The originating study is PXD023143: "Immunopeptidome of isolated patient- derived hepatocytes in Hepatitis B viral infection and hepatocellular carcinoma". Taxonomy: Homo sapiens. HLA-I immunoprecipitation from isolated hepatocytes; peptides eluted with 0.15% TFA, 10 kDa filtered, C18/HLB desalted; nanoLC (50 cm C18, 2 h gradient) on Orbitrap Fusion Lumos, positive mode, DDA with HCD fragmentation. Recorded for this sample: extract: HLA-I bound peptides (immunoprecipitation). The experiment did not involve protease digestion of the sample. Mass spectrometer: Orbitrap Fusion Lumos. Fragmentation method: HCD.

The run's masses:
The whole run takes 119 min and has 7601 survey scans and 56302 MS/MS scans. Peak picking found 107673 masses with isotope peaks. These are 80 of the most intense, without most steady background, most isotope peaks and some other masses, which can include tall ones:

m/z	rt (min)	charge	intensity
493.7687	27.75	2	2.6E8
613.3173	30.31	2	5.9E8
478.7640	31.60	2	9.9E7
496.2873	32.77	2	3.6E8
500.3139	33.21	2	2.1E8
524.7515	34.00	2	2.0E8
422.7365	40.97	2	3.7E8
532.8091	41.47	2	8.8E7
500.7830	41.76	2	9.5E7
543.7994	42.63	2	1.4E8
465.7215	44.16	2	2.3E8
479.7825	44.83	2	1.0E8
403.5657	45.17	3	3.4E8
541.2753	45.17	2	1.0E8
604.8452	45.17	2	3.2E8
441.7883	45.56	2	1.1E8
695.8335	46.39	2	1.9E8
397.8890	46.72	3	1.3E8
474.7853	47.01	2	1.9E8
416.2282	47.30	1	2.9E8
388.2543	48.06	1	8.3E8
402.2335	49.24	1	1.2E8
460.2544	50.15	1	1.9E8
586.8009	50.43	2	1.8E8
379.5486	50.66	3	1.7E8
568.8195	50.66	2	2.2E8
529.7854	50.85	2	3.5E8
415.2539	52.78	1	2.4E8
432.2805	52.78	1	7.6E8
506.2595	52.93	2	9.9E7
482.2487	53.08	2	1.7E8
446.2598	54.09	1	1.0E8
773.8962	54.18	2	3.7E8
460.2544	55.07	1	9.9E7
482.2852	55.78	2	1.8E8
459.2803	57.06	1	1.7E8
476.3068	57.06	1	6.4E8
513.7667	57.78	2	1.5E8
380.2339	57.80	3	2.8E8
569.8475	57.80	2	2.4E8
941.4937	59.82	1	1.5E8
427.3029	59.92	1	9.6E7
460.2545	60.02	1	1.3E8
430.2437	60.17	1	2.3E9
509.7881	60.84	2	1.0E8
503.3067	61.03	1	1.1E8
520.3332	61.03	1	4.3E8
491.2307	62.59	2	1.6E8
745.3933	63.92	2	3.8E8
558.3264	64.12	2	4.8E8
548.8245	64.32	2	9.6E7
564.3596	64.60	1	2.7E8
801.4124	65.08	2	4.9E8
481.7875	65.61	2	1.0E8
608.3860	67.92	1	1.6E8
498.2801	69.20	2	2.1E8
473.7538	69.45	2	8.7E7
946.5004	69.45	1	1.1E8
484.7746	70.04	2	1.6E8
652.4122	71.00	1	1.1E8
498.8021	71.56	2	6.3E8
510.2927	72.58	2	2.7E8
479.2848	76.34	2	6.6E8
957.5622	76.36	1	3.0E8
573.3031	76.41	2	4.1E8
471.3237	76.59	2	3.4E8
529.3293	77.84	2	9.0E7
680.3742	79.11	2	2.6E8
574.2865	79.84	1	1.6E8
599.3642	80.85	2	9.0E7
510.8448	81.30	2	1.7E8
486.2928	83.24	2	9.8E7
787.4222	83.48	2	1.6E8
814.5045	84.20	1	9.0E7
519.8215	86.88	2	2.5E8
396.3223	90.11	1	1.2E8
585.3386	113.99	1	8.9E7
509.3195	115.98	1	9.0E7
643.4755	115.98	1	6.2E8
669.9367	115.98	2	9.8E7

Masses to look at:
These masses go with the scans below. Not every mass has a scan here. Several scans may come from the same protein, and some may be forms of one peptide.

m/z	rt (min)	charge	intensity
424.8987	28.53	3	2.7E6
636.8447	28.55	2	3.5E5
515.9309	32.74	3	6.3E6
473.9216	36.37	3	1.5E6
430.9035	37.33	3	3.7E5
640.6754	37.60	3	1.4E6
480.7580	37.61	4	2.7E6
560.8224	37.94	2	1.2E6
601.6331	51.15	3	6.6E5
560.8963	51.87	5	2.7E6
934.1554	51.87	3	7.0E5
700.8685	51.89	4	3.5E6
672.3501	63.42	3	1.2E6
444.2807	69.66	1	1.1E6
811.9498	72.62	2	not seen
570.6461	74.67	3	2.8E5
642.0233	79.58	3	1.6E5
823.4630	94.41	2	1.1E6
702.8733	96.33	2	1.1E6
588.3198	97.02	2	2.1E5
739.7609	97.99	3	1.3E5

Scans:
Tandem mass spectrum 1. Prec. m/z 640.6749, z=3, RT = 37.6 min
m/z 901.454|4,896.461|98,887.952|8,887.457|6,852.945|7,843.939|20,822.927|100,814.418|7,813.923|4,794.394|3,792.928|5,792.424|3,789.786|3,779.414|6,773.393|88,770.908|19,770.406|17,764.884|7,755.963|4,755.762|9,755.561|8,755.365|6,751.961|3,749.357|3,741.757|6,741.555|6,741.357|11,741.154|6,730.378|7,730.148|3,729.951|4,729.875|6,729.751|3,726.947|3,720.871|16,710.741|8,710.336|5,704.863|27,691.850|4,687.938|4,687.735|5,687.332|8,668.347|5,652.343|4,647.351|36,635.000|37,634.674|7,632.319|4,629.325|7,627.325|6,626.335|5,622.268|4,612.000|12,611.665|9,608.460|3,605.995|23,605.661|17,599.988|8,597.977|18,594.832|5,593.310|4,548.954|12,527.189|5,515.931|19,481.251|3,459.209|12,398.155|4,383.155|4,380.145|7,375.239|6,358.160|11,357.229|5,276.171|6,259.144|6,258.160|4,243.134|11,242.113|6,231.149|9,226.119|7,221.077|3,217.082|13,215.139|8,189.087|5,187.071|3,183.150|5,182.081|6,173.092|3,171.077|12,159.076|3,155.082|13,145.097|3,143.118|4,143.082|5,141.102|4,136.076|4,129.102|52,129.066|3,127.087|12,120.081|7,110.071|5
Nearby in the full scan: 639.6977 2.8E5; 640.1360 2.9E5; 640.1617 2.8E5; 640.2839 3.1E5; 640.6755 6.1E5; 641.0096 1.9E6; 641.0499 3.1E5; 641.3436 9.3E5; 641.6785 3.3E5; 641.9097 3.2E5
Annotation: y2 +DS = 221.077, y11^2 = 647.351, y12^2 +D = 704.863, y13^2 +H = 773.393, y13^3 = 515.931, y14^2 +V = 822.927, y14^3 = 548.954, y15^2 +F = 896.461, y15^3 = 597.977, b2 +KF = 276.171, b3 +V = 375.239, b5 +HD = 627.325, y13-NH3^2 = 764.884, y14-H2O^2 = 813.923, y14-NH3^2 = 814.418, y15-H2O^2 = 887.457, y15-NH3^2 = 887.952, b2-H2O = 258.160, b2-NH3 = 259.144, b3-H2O = 357.229, b13-NH3^2 = 792.424, precursor-H2O^3 = 634.674, precursor-NH3^3 = 635.000, internal TA-CO = 145.097, internal TA-H2O = 155.082, internal TA = 173.092, immonium H = 110.071, immonium F = 120.081, immonium Y = 136.076, b13-NH3^2 iso1 = 792.928
Assignment: KFVHDNYVIRRTAVDS
Assignment confidence: very likely, 90%

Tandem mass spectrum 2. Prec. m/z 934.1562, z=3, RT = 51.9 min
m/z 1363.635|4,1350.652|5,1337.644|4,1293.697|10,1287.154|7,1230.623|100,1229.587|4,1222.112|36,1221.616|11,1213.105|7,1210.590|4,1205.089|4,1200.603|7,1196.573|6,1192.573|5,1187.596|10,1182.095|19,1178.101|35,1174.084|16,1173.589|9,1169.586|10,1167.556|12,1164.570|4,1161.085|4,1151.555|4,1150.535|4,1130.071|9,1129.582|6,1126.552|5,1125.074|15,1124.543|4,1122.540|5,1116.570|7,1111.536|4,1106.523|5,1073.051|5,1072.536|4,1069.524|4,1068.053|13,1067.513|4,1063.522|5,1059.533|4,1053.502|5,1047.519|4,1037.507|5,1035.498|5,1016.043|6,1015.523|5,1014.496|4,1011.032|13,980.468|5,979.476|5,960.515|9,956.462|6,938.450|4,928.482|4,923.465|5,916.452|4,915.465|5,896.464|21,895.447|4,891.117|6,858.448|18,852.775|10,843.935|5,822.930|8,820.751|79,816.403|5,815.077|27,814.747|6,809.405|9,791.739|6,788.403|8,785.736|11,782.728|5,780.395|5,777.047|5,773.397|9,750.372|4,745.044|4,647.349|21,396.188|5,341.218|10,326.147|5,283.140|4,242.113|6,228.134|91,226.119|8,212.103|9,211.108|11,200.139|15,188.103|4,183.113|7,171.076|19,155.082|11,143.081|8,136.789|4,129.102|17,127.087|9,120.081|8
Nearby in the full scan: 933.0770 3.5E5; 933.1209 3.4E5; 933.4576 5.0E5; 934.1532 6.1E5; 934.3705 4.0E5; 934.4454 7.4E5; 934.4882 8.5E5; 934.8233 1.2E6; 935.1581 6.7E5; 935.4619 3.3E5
Compared with scan 1, the neutral mass is about 880.44 Da heavier. Shared peaks include that scan's y11^2, y13^2, y14^2 and y15^2.
Annotation: y11 = 1293.697, y11^2 = 647.349, y13^2 +HD = 773.397, y14^2 +V = 822.930, y15^2 +F = 896.464, y16^2 +K = 960.515, y17^2 +T = 1011.032, y18^2 +N = 1068.053, y19^2 +N = 1125.074, y20^2 +N = 1182.095, y21^2 +P = 1230.623, y21^3 = 820.751, y22^2 +L = 1287.154, y22^3 = 858.448, b2 +IN = 228.134, b3 +L = 341.218, b7 = 780.395, y18-NH3^2 = 1059.533, y19-NH3^2 = 1116.570, y20-NH3^2 = 1173.589, y21-H2O^2 = 1221.616, y21-NH3^2 = 1222.112, b2-NH3 = 211.108, a2 = 200.139, precursor-NH3^3 = 928.482, internal PN = 212.103, internal PNN = 326.147, immonium F = 120.081, y20-NH3^2 iso1 = 1174.084
Assignment: INLPNNNTKFVHDNYVIRRTAVDS
Assignment confidence: very likely, 90%

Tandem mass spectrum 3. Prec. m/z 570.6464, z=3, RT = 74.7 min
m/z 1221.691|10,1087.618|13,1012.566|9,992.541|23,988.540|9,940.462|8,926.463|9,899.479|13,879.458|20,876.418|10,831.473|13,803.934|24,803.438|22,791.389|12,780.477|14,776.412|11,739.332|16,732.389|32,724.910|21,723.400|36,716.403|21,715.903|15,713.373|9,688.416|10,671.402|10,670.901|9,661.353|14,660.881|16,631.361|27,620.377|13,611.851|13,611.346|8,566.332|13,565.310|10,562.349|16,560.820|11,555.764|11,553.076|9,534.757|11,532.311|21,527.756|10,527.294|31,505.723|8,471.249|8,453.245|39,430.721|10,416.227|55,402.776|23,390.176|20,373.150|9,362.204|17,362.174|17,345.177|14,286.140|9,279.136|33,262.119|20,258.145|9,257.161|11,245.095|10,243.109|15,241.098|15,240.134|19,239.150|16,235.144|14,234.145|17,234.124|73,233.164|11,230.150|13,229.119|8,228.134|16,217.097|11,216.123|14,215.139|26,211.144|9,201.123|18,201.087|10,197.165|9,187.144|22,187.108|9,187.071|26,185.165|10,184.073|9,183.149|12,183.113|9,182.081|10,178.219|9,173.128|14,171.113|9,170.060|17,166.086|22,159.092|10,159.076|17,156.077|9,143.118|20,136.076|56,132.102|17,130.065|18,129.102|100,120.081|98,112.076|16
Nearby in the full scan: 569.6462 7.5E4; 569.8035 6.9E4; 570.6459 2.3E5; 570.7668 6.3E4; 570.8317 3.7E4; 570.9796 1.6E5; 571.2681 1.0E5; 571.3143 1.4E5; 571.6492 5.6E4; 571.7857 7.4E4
Annotation: y2 +KS = 234.145, y3 +Q = 362.204, y5 +AV = 532.311, y6 +E = 661.353, y7 +A = 732.389, y8 +F = 879.458, y9 +L = 992.541, y10^2 +K = 560.820, y11 +T = 1221.691, y11^2 = 611.346, y12^2 +V = 660.881, y13^2 +Q = 724.910, b2 +NF = 262.119, b3 +Q = 390.176, b7 = 831.473, y3-NH3 = 345.177, y5-NH3^2 = 258.145, y13-H2O^2 = 715.903, y13-NH3^2 = 716.403, b2-NH3 = 245.095, b3-NH3 = 373.150, a2 = 234.124, immonium F = 120.081
Assignment: NFQVTKLFAEAVQKS
Assignment confidence: near certain, 99%

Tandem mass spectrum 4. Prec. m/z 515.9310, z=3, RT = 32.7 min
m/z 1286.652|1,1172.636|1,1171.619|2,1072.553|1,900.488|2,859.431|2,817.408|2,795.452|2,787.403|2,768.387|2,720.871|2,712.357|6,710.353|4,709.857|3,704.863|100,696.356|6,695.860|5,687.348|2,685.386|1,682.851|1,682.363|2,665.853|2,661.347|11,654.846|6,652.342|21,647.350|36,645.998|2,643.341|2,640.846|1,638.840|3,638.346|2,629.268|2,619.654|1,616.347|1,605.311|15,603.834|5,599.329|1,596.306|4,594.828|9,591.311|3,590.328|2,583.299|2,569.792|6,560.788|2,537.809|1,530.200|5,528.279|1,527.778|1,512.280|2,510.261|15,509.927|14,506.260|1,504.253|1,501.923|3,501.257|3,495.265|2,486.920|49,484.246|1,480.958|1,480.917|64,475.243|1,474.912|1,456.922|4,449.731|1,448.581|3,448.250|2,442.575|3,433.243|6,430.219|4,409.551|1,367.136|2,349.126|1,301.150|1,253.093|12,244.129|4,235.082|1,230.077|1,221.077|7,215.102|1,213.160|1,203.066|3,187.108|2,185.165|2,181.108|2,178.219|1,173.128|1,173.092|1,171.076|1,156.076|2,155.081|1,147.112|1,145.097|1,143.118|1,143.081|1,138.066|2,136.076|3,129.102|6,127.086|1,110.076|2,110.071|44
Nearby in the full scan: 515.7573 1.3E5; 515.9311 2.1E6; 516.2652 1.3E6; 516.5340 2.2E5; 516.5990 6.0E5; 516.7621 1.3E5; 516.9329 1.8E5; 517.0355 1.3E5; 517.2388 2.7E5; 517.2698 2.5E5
Against scan 1, this peptide measures about 374.23 Da lighter. The peaks in common include scan 1's y2, y11^2 and y12^2. Moved by the same mass: scan 1's b5 to 253.093 (b2 here).
Annotation: y2 +DS = 221.077, y10^2 = 590.328, y11^2 +N = 647.350, y12^2 +D = 704.863, b2 +HD = 253.093, b3 +N = 367.136, b4 +Y = 530.200, b5 +V = 629.268, b7^2 +IR = 449.731, b8^2 +R = 527.778, b12^2 = 720.871, y2-H2O = 203.066, y7-NH3 = 787.403, y8-NH3 = 900.488, y11-H2O^2 = 638.346, y11-NH3^2 = 638.840, y12-H2O^2 = 695.860, y12-NH3^2 = 696.356, b2-H2O = 235.082, b3-H2O = 349.126, b9-NH3^2 = 569.792, b10-NH3^2 = 605.311, b11-NH3^2 = 654.846, b12-NH3^2 = 712.357, precursor-H2O^3 = 509.927, internal TA-CO = 145.097, internal TA-H2O = 155.081, internal TA = 173.092, internal VI-CO = 185.165, internal VD-CO = 187.108, internal VI = 213.160, internal VD = 215.102, internal DN = 230.077, immonium H = 110.071, immonium Y = 136.076, precursor-H2O^3 iso1 = 510.261, b8^2 iso1 = 528.279
Assignment: HDNYVIRRTAVDS
Assignment confidence: near certain, 99%

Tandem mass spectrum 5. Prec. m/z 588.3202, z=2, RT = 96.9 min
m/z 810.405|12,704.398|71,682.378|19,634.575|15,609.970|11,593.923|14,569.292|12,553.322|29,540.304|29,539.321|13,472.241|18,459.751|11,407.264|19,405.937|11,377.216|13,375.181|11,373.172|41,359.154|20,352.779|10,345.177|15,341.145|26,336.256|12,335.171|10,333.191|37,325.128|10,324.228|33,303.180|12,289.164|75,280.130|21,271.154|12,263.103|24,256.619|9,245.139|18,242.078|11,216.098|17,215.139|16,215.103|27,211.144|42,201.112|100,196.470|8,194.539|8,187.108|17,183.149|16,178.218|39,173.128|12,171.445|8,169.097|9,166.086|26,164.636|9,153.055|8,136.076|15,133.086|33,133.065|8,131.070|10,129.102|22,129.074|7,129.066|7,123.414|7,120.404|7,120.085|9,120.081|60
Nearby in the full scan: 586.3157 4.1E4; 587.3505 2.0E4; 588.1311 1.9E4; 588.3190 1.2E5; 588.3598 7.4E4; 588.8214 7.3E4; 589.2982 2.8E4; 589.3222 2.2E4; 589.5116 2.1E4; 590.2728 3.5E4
Annotation: y1 +F = 166.086, y2 +N = 280.130, y6 = 704.398, b2 +VD = 215.103, b4 +SG = 359.154, b5 +I = 472.241, b6 +P = 569.292, b7 +L = 682.378, y2-NH3 = 263.103, b4-H2O = 341.145, a2 = 187.108, internal IPL = 324.228, internal DSGI = 373.172, internal PLLTN = 539.321, immonium F = 120.081
Assignment: VDSGIPLLTNF
Assignment confidence: near certain, 99%

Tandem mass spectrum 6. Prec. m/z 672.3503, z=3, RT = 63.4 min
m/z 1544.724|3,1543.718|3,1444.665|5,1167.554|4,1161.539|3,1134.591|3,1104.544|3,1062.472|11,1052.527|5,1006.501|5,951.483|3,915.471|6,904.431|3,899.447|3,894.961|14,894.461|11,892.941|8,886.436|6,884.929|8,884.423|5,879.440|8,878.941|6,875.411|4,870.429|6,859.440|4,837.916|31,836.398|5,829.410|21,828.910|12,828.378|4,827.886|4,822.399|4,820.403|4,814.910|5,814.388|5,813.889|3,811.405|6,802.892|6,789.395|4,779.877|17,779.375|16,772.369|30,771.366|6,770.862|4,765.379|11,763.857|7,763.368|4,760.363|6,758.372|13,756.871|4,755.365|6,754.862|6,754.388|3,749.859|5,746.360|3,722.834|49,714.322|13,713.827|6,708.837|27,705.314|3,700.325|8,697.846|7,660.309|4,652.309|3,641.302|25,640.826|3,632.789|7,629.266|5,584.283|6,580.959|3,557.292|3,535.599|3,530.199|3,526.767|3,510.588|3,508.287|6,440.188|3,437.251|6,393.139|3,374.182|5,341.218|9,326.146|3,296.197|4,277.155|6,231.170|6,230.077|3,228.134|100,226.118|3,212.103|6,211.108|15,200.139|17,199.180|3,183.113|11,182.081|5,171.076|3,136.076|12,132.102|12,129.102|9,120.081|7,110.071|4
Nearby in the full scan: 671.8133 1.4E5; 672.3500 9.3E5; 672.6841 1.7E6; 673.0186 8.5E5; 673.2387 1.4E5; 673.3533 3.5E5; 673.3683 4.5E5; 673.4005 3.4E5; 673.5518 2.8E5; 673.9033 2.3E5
Compared with scan 2, the neutral mass is about 785.42 Da lighter. The peaks in common include that scan's b2 and b3. Shifted by that mass, divided by the ion's charge: that scan's y20^2 to 789.395 (y13^2 here), y21^2 to 837.916 (y14^2 here), y22^2 to 894.461 (y15^2 here).
Annotation: y1 +I = 132.102, y2 +V = 231.170, y6 = 760.363, y8 +FV = 1006.501, y9 +K = 1134.591, y13^2 = 789.395, y14^2 +P = 837.916, y15^2 +L = 894.461, y16^2 +N = 951.483, b2 +IN = 228.134, b3 +L = 341.218, b13^2 = 754.388, b14^2 +N = 811.405, b15^2 +Y = 892.941, y14-H2O^2 = 828.910, y14-NH3^2 = 829.410, b2-NH3 = 211.108, b7-NH3 = 763.368, b14-NH3^2 = 802.892, b15-NH3^2 = 884.423, a2 = 200.139, internal PNN = 326.146, internal DNY = 393.139, internal PNNN = 440.188, internal HDNY = 530.199, immonium H = 110.071, immonium F = 120.081, immonium Y = 136.076, b15-NH3^2 iso1 = 884.929, y15^2 iso1 = 894.961
Assignment: INLPNNNTKFVHDNYVI
Assignment confidence: near certain, 99%

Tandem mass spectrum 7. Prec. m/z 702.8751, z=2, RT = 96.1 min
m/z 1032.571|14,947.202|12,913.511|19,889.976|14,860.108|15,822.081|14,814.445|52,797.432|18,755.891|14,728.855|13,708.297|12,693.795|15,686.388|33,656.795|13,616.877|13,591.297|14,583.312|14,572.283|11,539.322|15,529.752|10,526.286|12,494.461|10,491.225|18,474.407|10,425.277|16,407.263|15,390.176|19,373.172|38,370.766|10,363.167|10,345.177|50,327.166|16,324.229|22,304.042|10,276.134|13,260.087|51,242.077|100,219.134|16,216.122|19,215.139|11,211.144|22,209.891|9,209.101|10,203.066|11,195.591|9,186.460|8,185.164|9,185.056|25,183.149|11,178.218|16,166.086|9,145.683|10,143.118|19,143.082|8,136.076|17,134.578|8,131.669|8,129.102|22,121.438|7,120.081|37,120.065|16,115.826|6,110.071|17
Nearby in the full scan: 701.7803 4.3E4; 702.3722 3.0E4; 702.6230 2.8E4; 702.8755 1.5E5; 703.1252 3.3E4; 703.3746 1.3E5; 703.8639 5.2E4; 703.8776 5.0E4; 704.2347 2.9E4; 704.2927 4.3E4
Annotation: y1 +T = 120.065, y2 +V = 219.134, y9 = 1032.571, b2 +DS = 203.066, b3 +G = 260.087, b4 +I = 373.172, b6 +PL = 583.312, b8 +LT = 797.432, b2-H2O = 185.056, b3-H2O = 242.077, a4 = 345.177, internal IPL = 324.229, internal TNF = 363.167, internal NFQ = 390.176, internal PLLT = 425.277, internal TNFQ = 491.225, internal PLLTN = 539.322, internal PLLTNF = 686.388, immonium F = 120.081
Assignment: DSGIPLLTNFQVT
Assignment confidence: very likely, 95%

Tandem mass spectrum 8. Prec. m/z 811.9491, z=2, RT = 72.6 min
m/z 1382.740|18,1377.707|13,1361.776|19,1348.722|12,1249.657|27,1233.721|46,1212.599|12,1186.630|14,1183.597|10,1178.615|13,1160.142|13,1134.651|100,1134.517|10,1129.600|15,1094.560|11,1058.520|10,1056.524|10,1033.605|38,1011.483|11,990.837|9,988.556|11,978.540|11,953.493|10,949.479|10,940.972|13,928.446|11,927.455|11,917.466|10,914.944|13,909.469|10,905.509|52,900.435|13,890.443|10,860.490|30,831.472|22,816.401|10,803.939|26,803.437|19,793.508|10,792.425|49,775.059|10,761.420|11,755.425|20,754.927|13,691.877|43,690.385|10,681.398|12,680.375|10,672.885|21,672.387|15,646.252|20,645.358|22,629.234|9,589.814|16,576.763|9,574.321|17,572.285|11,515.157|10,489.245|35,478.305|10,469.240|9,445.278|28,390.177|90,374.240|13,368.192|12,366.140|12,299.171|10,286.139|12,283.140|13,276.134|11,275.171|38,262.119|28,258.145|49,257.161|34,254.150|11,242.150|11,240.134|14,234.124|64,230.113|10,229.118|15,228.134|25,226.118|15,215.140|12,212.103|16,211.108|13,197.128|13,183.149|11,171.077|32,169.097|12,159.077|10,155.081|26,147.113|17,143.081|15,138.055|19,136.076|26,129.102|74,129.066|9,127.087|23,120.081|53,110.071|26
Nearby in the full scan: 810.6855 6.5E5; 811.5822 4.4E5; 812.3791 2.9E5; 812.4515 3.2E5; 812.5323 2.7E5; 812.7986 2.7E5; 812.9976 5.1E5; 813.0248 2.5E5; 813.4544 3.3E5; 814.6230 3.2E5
Against scan 3, the neutral mass is about 87.03 Da lighter. Recurring here: that scan's b2, b3 and b7. Moved by the same mass: scan 3's y2 to 147.113 (y1 here), y3 to 275.171 (y2 here), y5 to 445.278 (y4 here), y6 to 574.321 (y5 here), y7 to 645.358 (y6 here).
Annotation: y1 +K = 147.113, y2 +Q = 275.171, y3 +V = 374.240, y4 +A = 445.278, y5 +E = 574.321, y6 +A = 645.358, y7 +F = 792.425, y8 +L = 905.509, y9 +K = 1033.605, y10 +T = 1134.651, y11 +V = 1233.721, y12 +Q = 1361.776, y12^2 = 681.398, y13^2 +F = 754.927, b2 +NF = 262.119, b3 +Q = 390.177, b4 +V = 489.245, b7 +TKL = 831.472, b8 +F = 978.540, b10 +AE = 1178.615, b10^2 = 589.814, b11 +A = 1249.657, b12 +V = 1348.722, y1-H2O = 129.102, y2-H2O = 257.161, y2-NH3 = 258.145, y12-H2O^2 = 672.387, y12-NH3^2 = 672.885, b5-H2O = 572.285, a2 = 234.124, precursor-NH3^2 = 803.437, internal QV = 228.134, internal FQ = 276.134, internal AVQ = 299.171, immonium F = 120.081, y13^2 iso1 = 755.425, precursor-NH3^2 iso1 = 803.939
Assignment: NFQVTKLFAEAVQK
Assignment confidence: near certain, 99%

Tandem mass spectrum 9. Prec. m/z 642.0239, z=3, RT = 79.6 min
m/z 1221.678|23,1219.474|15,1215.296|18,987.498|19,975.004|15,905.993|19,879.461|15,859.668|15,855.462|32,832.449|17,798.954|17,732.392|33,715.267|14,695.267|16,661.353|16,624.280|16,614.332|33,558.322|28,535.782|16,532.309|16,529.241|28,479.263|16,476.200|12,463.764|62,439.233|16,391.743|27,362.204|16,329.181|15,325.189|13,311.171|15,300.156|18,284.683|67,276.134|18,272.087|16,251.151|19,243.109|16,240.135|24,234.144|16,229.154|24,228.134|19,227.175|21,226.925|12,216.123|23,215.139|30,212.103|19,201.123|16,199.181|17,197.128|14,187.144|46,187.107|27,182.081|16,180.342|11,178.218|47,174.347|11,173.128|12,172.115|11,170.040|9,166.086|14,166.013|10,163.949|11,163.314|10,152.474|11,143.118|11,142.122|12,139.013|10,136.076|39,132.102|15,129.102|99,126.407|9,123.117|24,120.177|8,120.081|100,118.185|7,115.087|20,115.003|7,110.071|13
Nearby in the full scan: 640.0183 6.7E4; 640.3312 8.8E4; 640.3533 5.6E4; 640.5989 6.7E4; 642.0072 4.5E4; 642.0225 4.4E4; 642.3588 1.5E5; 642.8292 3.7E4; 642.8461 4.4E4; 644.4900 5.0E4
Compared with scan 3, the neutral mass is about 214.13 Da heavier. The peaks in common include scan 3's y2, y3, y5, y6, y7, y8 and y11.
Annotation: y2 +KS = 234.144, y3 +Q = 362.204, y5 +AV = 532.309, y6 +E = 661.353, y7 +A = 732.392, y8 +F = 879.461, y11 +TKL = 1221.678, y15^2 = 855.462, y16^2 +T = 905.993, b2 +LT = 215.139, b3 +N = 329.181, b2-H2O = 197.128, b3-H2O = 311.171, a2 = 187.144, internal EAV = 300.156, immonium F = 120.081
Assignment: LTNFQVTKLFAEAVQKS
Assignment confidence: near certain, 99%

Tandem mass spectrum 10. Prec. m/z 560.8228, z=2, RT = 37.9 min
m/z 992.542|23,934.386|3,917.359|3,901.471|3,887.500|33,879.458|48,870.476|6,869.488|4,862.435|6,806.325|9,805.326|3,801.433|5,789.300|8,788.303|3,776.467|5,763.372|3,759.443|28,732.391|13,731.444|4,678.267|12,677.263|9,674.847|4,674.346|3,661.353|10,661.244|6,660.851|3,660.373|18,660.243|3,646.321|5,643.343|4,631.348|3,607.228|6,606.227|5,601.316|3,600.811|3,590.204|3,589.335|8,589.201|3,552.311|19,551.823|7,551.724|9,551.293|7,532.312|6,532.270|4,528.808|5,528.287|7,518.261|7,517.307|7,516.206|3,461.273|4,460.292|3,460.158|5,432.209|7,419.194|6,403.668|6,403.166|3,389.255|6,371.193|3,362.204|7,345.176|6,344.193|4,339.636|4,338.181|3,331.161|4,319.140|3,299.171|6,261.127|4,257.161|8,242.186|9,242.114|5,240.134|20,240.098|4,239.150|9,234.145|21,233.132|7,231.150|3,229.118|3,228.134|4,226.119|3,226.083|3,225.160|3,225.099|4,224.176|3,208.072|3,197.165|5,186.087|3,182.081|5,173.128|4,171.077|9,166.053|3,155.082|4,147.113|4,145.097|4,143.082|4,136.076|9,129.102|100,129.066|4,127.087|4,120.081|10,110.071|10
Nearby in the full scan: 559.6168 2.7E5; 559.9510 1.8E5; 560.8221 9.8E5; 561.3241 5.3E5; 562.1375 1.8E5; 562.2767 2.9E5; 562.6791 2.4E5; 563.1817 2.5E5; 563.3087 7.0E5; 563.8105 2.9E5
Against scan 3, the neutral mass is about 589.29 Da lighter. Recurring here: that scan's y2, y3, y5, y6, y7, y8 and y9. Moved by the same mass: that scan's b7 to 242.186 (b2 here).
Annotation: y2 +KS = 234.145, y3 +Q = 362.204, y4 +V = 461.273, y5 +A = 532.312, y6 +E = 661.353, y7 +A = 732.391, y8 +F = 879.458, y9 +L = 992.542, b2 +KL = 242.186, b3 +F = 389.255, b4 +A = 460.292, b5 +E = 589.335, b6 +A = 660.373, b7 +V = 759.443, b8 +Q = 887.500, y3-H2O = 344.193, y3-NH3 = 345.176, y8-NH3 = 862.435, b2-H2O = 224.176, b2-NH3 = 225.160, b6-NH3 = 643.343, b8-H2O = 869.488, b8-NH3 = 870.476, a7 = 731.444, precursor-NH3^2 = 552.311, internal AVQ = 299.171, internal AEAV = 371.193, internal FAEA = 419.194, immonium F = 120.081
Assignment: KLFAEAVQKS
Assignment confidence: near certain, 99%

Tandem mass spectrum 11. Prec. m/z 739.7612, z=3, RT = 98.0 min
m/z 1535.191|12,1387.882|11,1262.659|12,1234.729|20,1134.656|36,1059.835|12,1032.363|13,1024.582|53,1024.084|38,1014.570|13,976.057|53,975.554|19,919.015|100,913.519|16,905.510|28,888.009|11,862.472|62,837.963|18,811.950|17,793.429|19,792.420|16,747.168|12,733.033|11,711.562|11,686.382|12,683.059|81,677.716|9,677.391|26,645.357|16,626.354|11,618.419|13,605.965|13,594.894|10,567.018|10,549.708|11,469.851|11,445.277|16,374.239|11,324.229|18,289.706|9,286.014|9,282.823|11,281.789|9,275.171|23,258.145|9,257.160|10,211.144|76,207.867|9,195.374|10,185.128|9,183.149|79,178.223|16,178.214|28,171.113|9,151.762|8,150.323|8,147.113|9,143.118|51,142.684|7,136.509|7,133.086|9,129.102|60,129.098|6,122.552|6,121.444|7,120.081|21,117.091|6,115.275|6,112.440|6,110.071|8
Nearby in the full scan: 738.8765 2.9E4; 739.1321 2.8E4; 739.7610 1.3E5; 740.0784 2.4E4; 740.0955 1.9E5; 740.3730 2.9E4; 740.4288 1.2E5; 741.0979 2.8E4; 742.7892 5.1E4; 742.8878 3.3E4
Compared with scan 8, this peptide measures about 594.38 Da heavier. Recurring here: scan 8's y1, y2, y3, y4, y6, y7, y8 and y10.
Annotation: y1 +K = 147.113, y2 +Q = 275.171, y3 +V = 374.239, y4 +A = 445.277, y6 +AE = 645.357, y7 +F = 792.420, y8 +L = 905.510, y10 +TK = 1134.656, y14^2 = 811.950, y15^2 +T = 862.472, y16^2 +L = 919.015, y17^2 +L = 975.554, y18^2 +P = 1024.084, y18^3 = 683.059, b2 +GI = 171.113, y1-H2O = 129.102, y2-H2O = 257.160, y2-NH3 = 258.145, b17-H2O^2 = 913.519, a2 = 143.118, internal IPL = 324.229, immonium F = 120.081, y18^2 iso1 = 1024.582
Assignment: GIPLLTNFQVTKLFAEAVQK
Assignment confidence: near certain, 99%

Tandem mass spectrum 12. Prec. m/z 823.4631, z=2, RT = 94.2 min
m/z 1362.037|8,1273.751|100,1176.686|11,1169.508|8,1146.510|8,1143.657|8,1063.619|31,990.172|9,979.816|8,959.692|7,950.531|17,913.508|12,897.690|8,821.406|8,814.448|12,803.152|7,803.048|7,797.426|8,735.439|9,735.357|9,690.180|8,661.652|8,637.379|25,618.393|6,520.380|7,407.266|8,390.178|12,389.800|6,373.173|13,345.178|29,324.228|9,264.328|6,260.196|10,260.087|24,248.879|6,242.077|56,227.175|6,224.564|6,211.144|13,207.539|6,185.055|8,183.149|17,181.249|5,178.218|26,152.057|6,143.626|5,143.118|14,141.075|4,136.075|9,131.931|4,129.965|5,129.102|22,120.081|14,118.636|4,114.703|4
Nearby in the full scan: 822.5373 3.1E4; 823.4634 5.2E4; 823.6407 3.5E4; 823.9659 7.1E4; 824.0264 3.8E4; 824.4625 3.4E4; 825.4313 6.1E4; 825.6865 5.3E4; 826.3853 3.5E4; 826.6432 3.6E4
Against scan 7, this peptide measures about 241.18 Da heavier. Shared peaks include that scan's b3 and b4. Moved by the same mass: that scan's y9 to 1273.751 (y11 here).
Annotation: y2 +KL = 260.196, y6 = 735.439, y8 +TN = 950.531, y9 +L = 1063.619, y11 +PL = 1273.751, y11^2 = 637.379, b3 +DSG = 260.087, b4 +I = 373.173, b2-H2O = 185.055, b3-H2O = 242.077, a4 = 345.178, precursor-H2O^2 = 814.448, internal IP-CO = 183.149, internal IP = 211.144, internal LL = 227.175, internal IPL = 324.228, internal NFQ = 390.178, immonium F = 120.081
Assignment: DSGIPLLTNFQVTKL
Assignment confidence: near certain, 99%

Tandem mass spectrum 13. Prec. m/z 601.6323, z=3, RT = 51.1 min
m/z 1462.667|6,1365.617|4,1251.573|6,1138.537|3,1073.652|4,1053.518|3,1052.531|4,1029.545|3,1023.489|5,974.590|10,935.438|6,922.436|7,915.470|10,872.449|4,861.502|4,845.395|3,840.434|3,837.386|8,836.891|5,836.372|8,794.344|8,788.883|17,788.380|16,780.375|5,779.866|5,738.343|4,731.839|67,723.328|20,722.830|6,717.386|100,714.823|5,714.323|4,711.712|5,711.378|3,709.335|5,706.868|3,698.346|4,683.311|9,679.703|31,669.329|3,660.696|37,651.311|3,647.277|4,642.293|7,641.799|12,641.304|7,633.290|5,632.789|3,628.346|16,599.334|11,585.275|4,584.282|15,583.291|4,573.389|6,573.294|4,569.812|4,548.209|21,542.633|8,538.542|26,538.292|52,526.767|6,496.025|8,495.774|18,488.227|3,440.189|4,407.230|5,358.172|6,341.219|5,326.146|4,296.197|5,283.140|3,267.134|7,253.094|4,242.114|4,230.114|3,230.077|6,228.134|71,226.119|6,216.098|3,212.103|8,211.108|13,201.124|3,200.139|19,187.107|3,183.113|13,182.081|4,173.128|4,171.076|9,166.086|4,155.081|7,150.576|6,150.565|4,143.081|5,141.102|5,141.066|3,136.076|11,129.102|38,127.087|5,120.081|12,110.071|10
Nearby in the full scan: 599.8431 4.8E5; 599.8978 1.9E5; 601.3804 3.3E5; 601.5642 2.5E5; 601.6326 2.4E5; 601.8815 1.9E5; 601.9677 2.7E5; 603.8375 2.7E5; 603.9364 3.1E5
Relative to scan 6, the neutral mass is about 212.15 Da lighter. Recurring here: scan 6's b2 and b3. Moved by the same mass, divided by the ion's charge: scan 6's y6 to 548.209 (y4 here), y8 to 794.344 (y6 here), y9 to 922.436 (y7 here), y13^2 to 683.311 (y11^2 here), y14^2 to 731.839 (y12^2 here).
Annotation: y1 +Y = 182.081, y4 +HDN = 548.209, y5 +V = 647.277, y6 +F = 794.344, y7 +K = 922.436, y8 +T = 1023.489, y10 +NN = 1251.573, y11 +N = 1365.617, y11^2 = 683.311, y12 +P = 1462.667, y12^2 = 731.839, y12^3 = 488.227, y13^2 +L = 788.380, y14^2 +N = 845.395, b2 +IN = 228.134, b3 +L = 341.219, b11^2 = 628.346, y12-H2O^2 = 722.830, y12-NH3^2 = 723.328, y13-NH3^2 = 779.866, y14-NH3^2 = 836.891, b2-NH3 = 211.108, a2 = 200.139, internal PNN = 326.146, internal PNNN = 440.189, internal PNNNTK = 669.329, immonium H = 110.071, immonium F = 120.081, immonium Y = 136.076, y13-NH3^2 iso1 = 780.375, y13^2 iso1 = 788.883, y14-NH3^2 iso1 = 837.386
Assignment: INLPNNNTKFVHDNY
Assignment confidence: near certain, 99%

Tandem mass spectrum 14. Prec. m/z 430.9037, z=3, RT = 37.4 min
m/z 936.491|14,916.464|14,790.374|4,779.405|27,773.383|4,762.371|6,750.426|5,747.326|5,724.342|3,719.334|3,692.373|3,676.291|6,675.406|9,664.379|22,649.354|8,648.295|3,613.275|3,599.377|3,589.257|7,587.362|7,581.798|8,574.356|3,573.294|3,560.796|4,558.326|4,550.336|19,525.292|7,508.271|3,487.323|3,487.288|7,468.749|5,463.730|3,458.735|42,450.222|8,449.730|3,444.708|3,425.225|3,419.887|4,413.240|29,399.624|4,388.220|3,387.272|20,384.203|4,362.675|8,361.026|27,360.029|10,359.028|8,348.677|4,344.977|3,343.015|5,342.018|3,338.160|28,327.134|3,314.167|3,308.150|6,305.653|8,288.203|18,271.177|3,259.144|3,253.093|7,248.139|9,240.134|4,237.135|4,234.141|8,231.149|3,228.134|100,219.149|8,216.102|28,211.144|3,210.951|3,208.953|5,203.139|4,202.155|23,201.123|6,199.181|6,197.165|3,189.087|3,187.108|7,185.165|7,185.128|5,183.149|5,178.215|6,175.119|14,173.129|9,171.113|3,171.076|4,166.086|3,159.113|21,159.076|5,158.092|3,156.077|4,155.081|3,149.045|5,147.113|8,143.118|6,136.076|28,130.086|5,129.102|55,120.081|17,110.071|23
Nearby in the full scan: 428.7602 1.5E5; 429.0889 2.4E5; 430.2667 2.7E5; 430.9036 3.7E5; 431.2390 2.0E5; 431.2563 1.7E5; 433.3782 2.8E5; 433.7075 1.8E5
Annotation: y1 +R = 175.119, y2 +I = 288.203, y3 +V = 387.272, y4 +Y = 550.336, y5 +N = 664.379, y6 +D = 779.405, y7 +H = 916.464, y7^2 = 458.735, y8^2 +V = 508.271, b5^2 = 314.167, y1-NH3 = 158.092, y2-NH3 = 271.177, y6-NH3 = 762.371, y7-H2O^2 = 449.730, y7-NH3^2 = 450.222, y9-NH3^2 = 573.294, b2-NH3 = 259.144, b4-NH3^2 = 248.139, b5-NH3^2 = 305.653, b6-NH3 = 724.342, b6-NH3^2 = 362.675, precursor-NH3^3 = 425.225, internal FVH = 384.203, immonium H = 110.071, immonium F = 120.081, immonium Y = 136.076
Assignment: KFVHDNYVIR
Assignment confidence: near certain, 99%

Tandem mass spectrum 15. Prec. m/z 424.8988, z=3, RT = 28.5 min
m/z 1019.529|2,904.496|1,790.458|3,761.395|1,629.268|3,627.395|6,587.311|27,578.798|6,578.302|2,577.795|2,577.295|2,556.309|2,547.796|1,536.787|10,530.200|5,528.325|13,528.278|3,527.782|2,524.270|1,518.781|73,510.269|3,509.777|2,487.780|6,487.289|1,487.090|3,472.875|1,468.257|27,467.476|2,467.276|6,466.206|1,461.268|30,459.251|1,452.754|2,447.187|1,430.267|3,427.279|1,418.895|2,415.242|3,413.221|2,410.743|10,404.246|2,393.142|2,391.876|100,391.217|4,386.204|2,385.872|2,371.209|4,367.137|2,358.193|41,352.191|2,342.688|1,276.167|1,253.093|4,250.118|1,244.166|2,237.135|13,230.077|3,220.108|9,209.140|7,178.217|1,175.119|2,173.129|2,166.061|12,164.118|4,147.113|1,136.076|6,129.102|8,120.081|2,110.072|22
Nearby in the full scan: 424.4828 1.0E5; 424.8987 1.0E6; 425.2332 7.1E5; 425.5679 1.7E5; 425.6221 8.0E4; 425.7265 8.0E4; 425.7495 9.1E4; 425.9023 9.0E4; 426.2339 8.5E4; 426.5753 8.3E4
Annotation: y2 +RT = 276.167, y6^2 = 404.246, y7^2 +N = 461.268, y8^2 +D = 518.781, y9^2 +H = 587.311, y9^3 = 391.876, b2 +VH = 237.135, b4 +DN = 466.206, b5 +Y = 629.268, y3-NH3 = 415.242, y4-NH3 = 528.325, y5-NH3 = 627.395, y6-NH3 = 790.458, y7-NH3 = 904.496, y7-NH3^2 = 452.754, y8-NH3 = 1019.529, y8-H2O^2 = 509.777, y8-NH3^2 = 510.269, y9-H2O^2 = 578.302, y9-NH3^2 = 578.798, a2 = 209.140, precursor-H2O^3 = 418.895, internal DN = 230.077, internal HD = 253.093, internal HDN = 367.137, internal DNY = 393.142, internal HDNY = 530.200, immonium H = 110.072, immonium Y = 136.076
Assignment: VHDNYVIRRT
Assignment confidence: near certain, 99%

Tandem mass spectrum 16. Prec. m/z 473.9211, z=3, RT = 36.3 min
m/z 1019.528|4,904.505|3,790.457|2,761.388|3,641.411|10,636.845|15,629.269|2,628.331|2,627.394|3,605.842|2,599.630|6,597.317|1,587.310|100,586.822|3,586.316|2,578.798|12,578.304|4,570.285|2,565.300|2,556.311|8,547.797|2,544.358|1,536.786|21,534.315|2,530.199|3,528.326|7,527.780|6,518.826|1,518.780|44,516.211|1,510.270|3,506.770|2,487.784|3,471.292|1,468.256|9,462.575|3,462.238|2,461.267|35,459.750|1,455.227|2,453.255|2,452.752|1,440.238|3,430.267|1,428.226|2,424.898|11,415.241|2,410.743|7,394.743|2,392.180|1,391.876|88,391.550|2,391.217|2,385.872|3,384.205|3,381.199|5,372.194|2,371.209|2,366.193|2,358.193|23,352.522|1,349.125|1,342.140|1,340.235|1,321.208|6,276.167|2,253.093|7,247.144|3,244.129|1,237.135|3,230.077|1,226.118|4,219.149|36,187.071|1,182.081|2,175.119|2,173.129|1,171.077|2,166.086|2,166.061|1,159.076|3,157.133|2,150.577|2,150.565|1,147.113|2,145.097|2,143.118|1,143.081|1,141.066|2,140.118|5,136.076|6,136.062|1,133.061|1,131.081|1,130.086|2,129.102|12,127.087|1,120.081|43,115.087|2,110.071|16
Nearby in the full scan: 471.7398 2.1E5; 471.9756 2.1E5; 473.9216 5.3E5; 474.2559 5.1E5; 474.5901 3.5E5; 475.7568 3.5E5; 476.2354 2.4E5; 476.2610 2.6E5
Relative to scan 15, this peptide measures about 147.07 Da heavier. The peaks in common include that scan's y2, y7^2, y8^2, y9^2 and y9^3. Moved by the same mass: scan 15's b2 to 384.205 (b3 here).
Annotation: y2 +RT = 276.167, y7^2 = 461.267, y8^2 +D = 518.780, y9^2 +H = 587.310, y9^3 = 391.876, y10^2 +V = 636.845, y10^3 = 424.898, b2 +FV = 247.144, b3 +H = 384.205, y3-NH3 = 415.241, y4-NH3 = 528.326, y5-NH3 = 627.394, y6-NH3 = 790.457, y7-NH3 = 904.505, y7-NH3^2 = 452.752, y8-NH3 = 1019.528, y8-NH3^2 = 510.270, y9-H2O^2 = 578.304, y9-NH3^2 = 578.798, y10-NH3^2 = 628.331, b3-H2O = 366.193, a2 = 219.149, internal DN = 230.077, internal VH = 237.135, internal HD = 253.093, internal HDNY = 530.199, immonium H = 110.071, immonium F = 120.081, immonium Y = 136.076
Assignment: FVHDNYVIRRT
Assignment confidence: near certain, 99%

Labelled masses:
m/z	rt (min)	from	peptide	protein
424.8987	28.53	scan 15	VHDNYVIRRT	CPS1
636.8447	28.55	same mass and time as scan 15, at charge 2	VHDNYVIRRT	CPS1
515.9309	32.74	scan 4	HDNYVIRRTAVDS	CPS1
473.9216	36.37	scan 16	FVHDNYVIRRT	CPS1
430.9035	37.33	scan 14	KFVHDNYVIR	CPS1
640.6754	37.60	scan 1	KFVHDNYVIRRTAVDS	CPS1
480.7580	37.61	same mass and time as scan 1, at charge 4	KFVHDNYVIRRTAVDS	CPS1
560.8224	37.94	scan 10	KLFAEAVQKS	CPS1
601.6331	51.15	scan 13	INLPNNNTKFVHDNY	CPS1
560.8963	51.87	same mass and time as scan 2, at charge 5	INLPNNNTKFVHDNYVIRRTAVDS	CPS1
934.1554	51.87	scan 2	INLPNNNTKFVHDNYVIRRTAVDS	CPS1
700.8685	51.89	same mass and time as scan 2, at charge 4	INLPNNNTKFVHDNYVIRRTAVDS	CPS1
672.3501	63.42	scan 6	INLPNNNTKFVHDNYVI	CPS1
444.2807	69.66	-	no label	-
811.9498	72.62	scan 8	NFQVTKLFAEAVQK	CPS1
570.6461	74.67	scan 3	NFQVTKLFAEAVQKS	CPS1
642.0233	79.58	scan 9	LTNFQVTKLFAEAVQKS	CPS1
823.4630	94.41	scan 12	DSGIPLLTNFQVTKL	CPS1
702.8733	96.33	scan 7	DSGIPLLTNFQVT	CPS1
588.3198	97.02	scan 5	VDSGIPLLTNF	CPS1
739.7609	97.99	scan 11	GIPLLTNFQVTKLFAEAVQK	CPS1

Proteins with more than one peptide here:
- Scans 1, 2, 3, 4, 5, 6, 7, 8, 9, 10, 11, 12, 13, 14, 15 and 16: 16 peptides of Carbamoyl-phosphate synthase [ammonia], mitochondrial (CPS1, P31327). These scans cover residues 1436-1480 of its 1500 residues.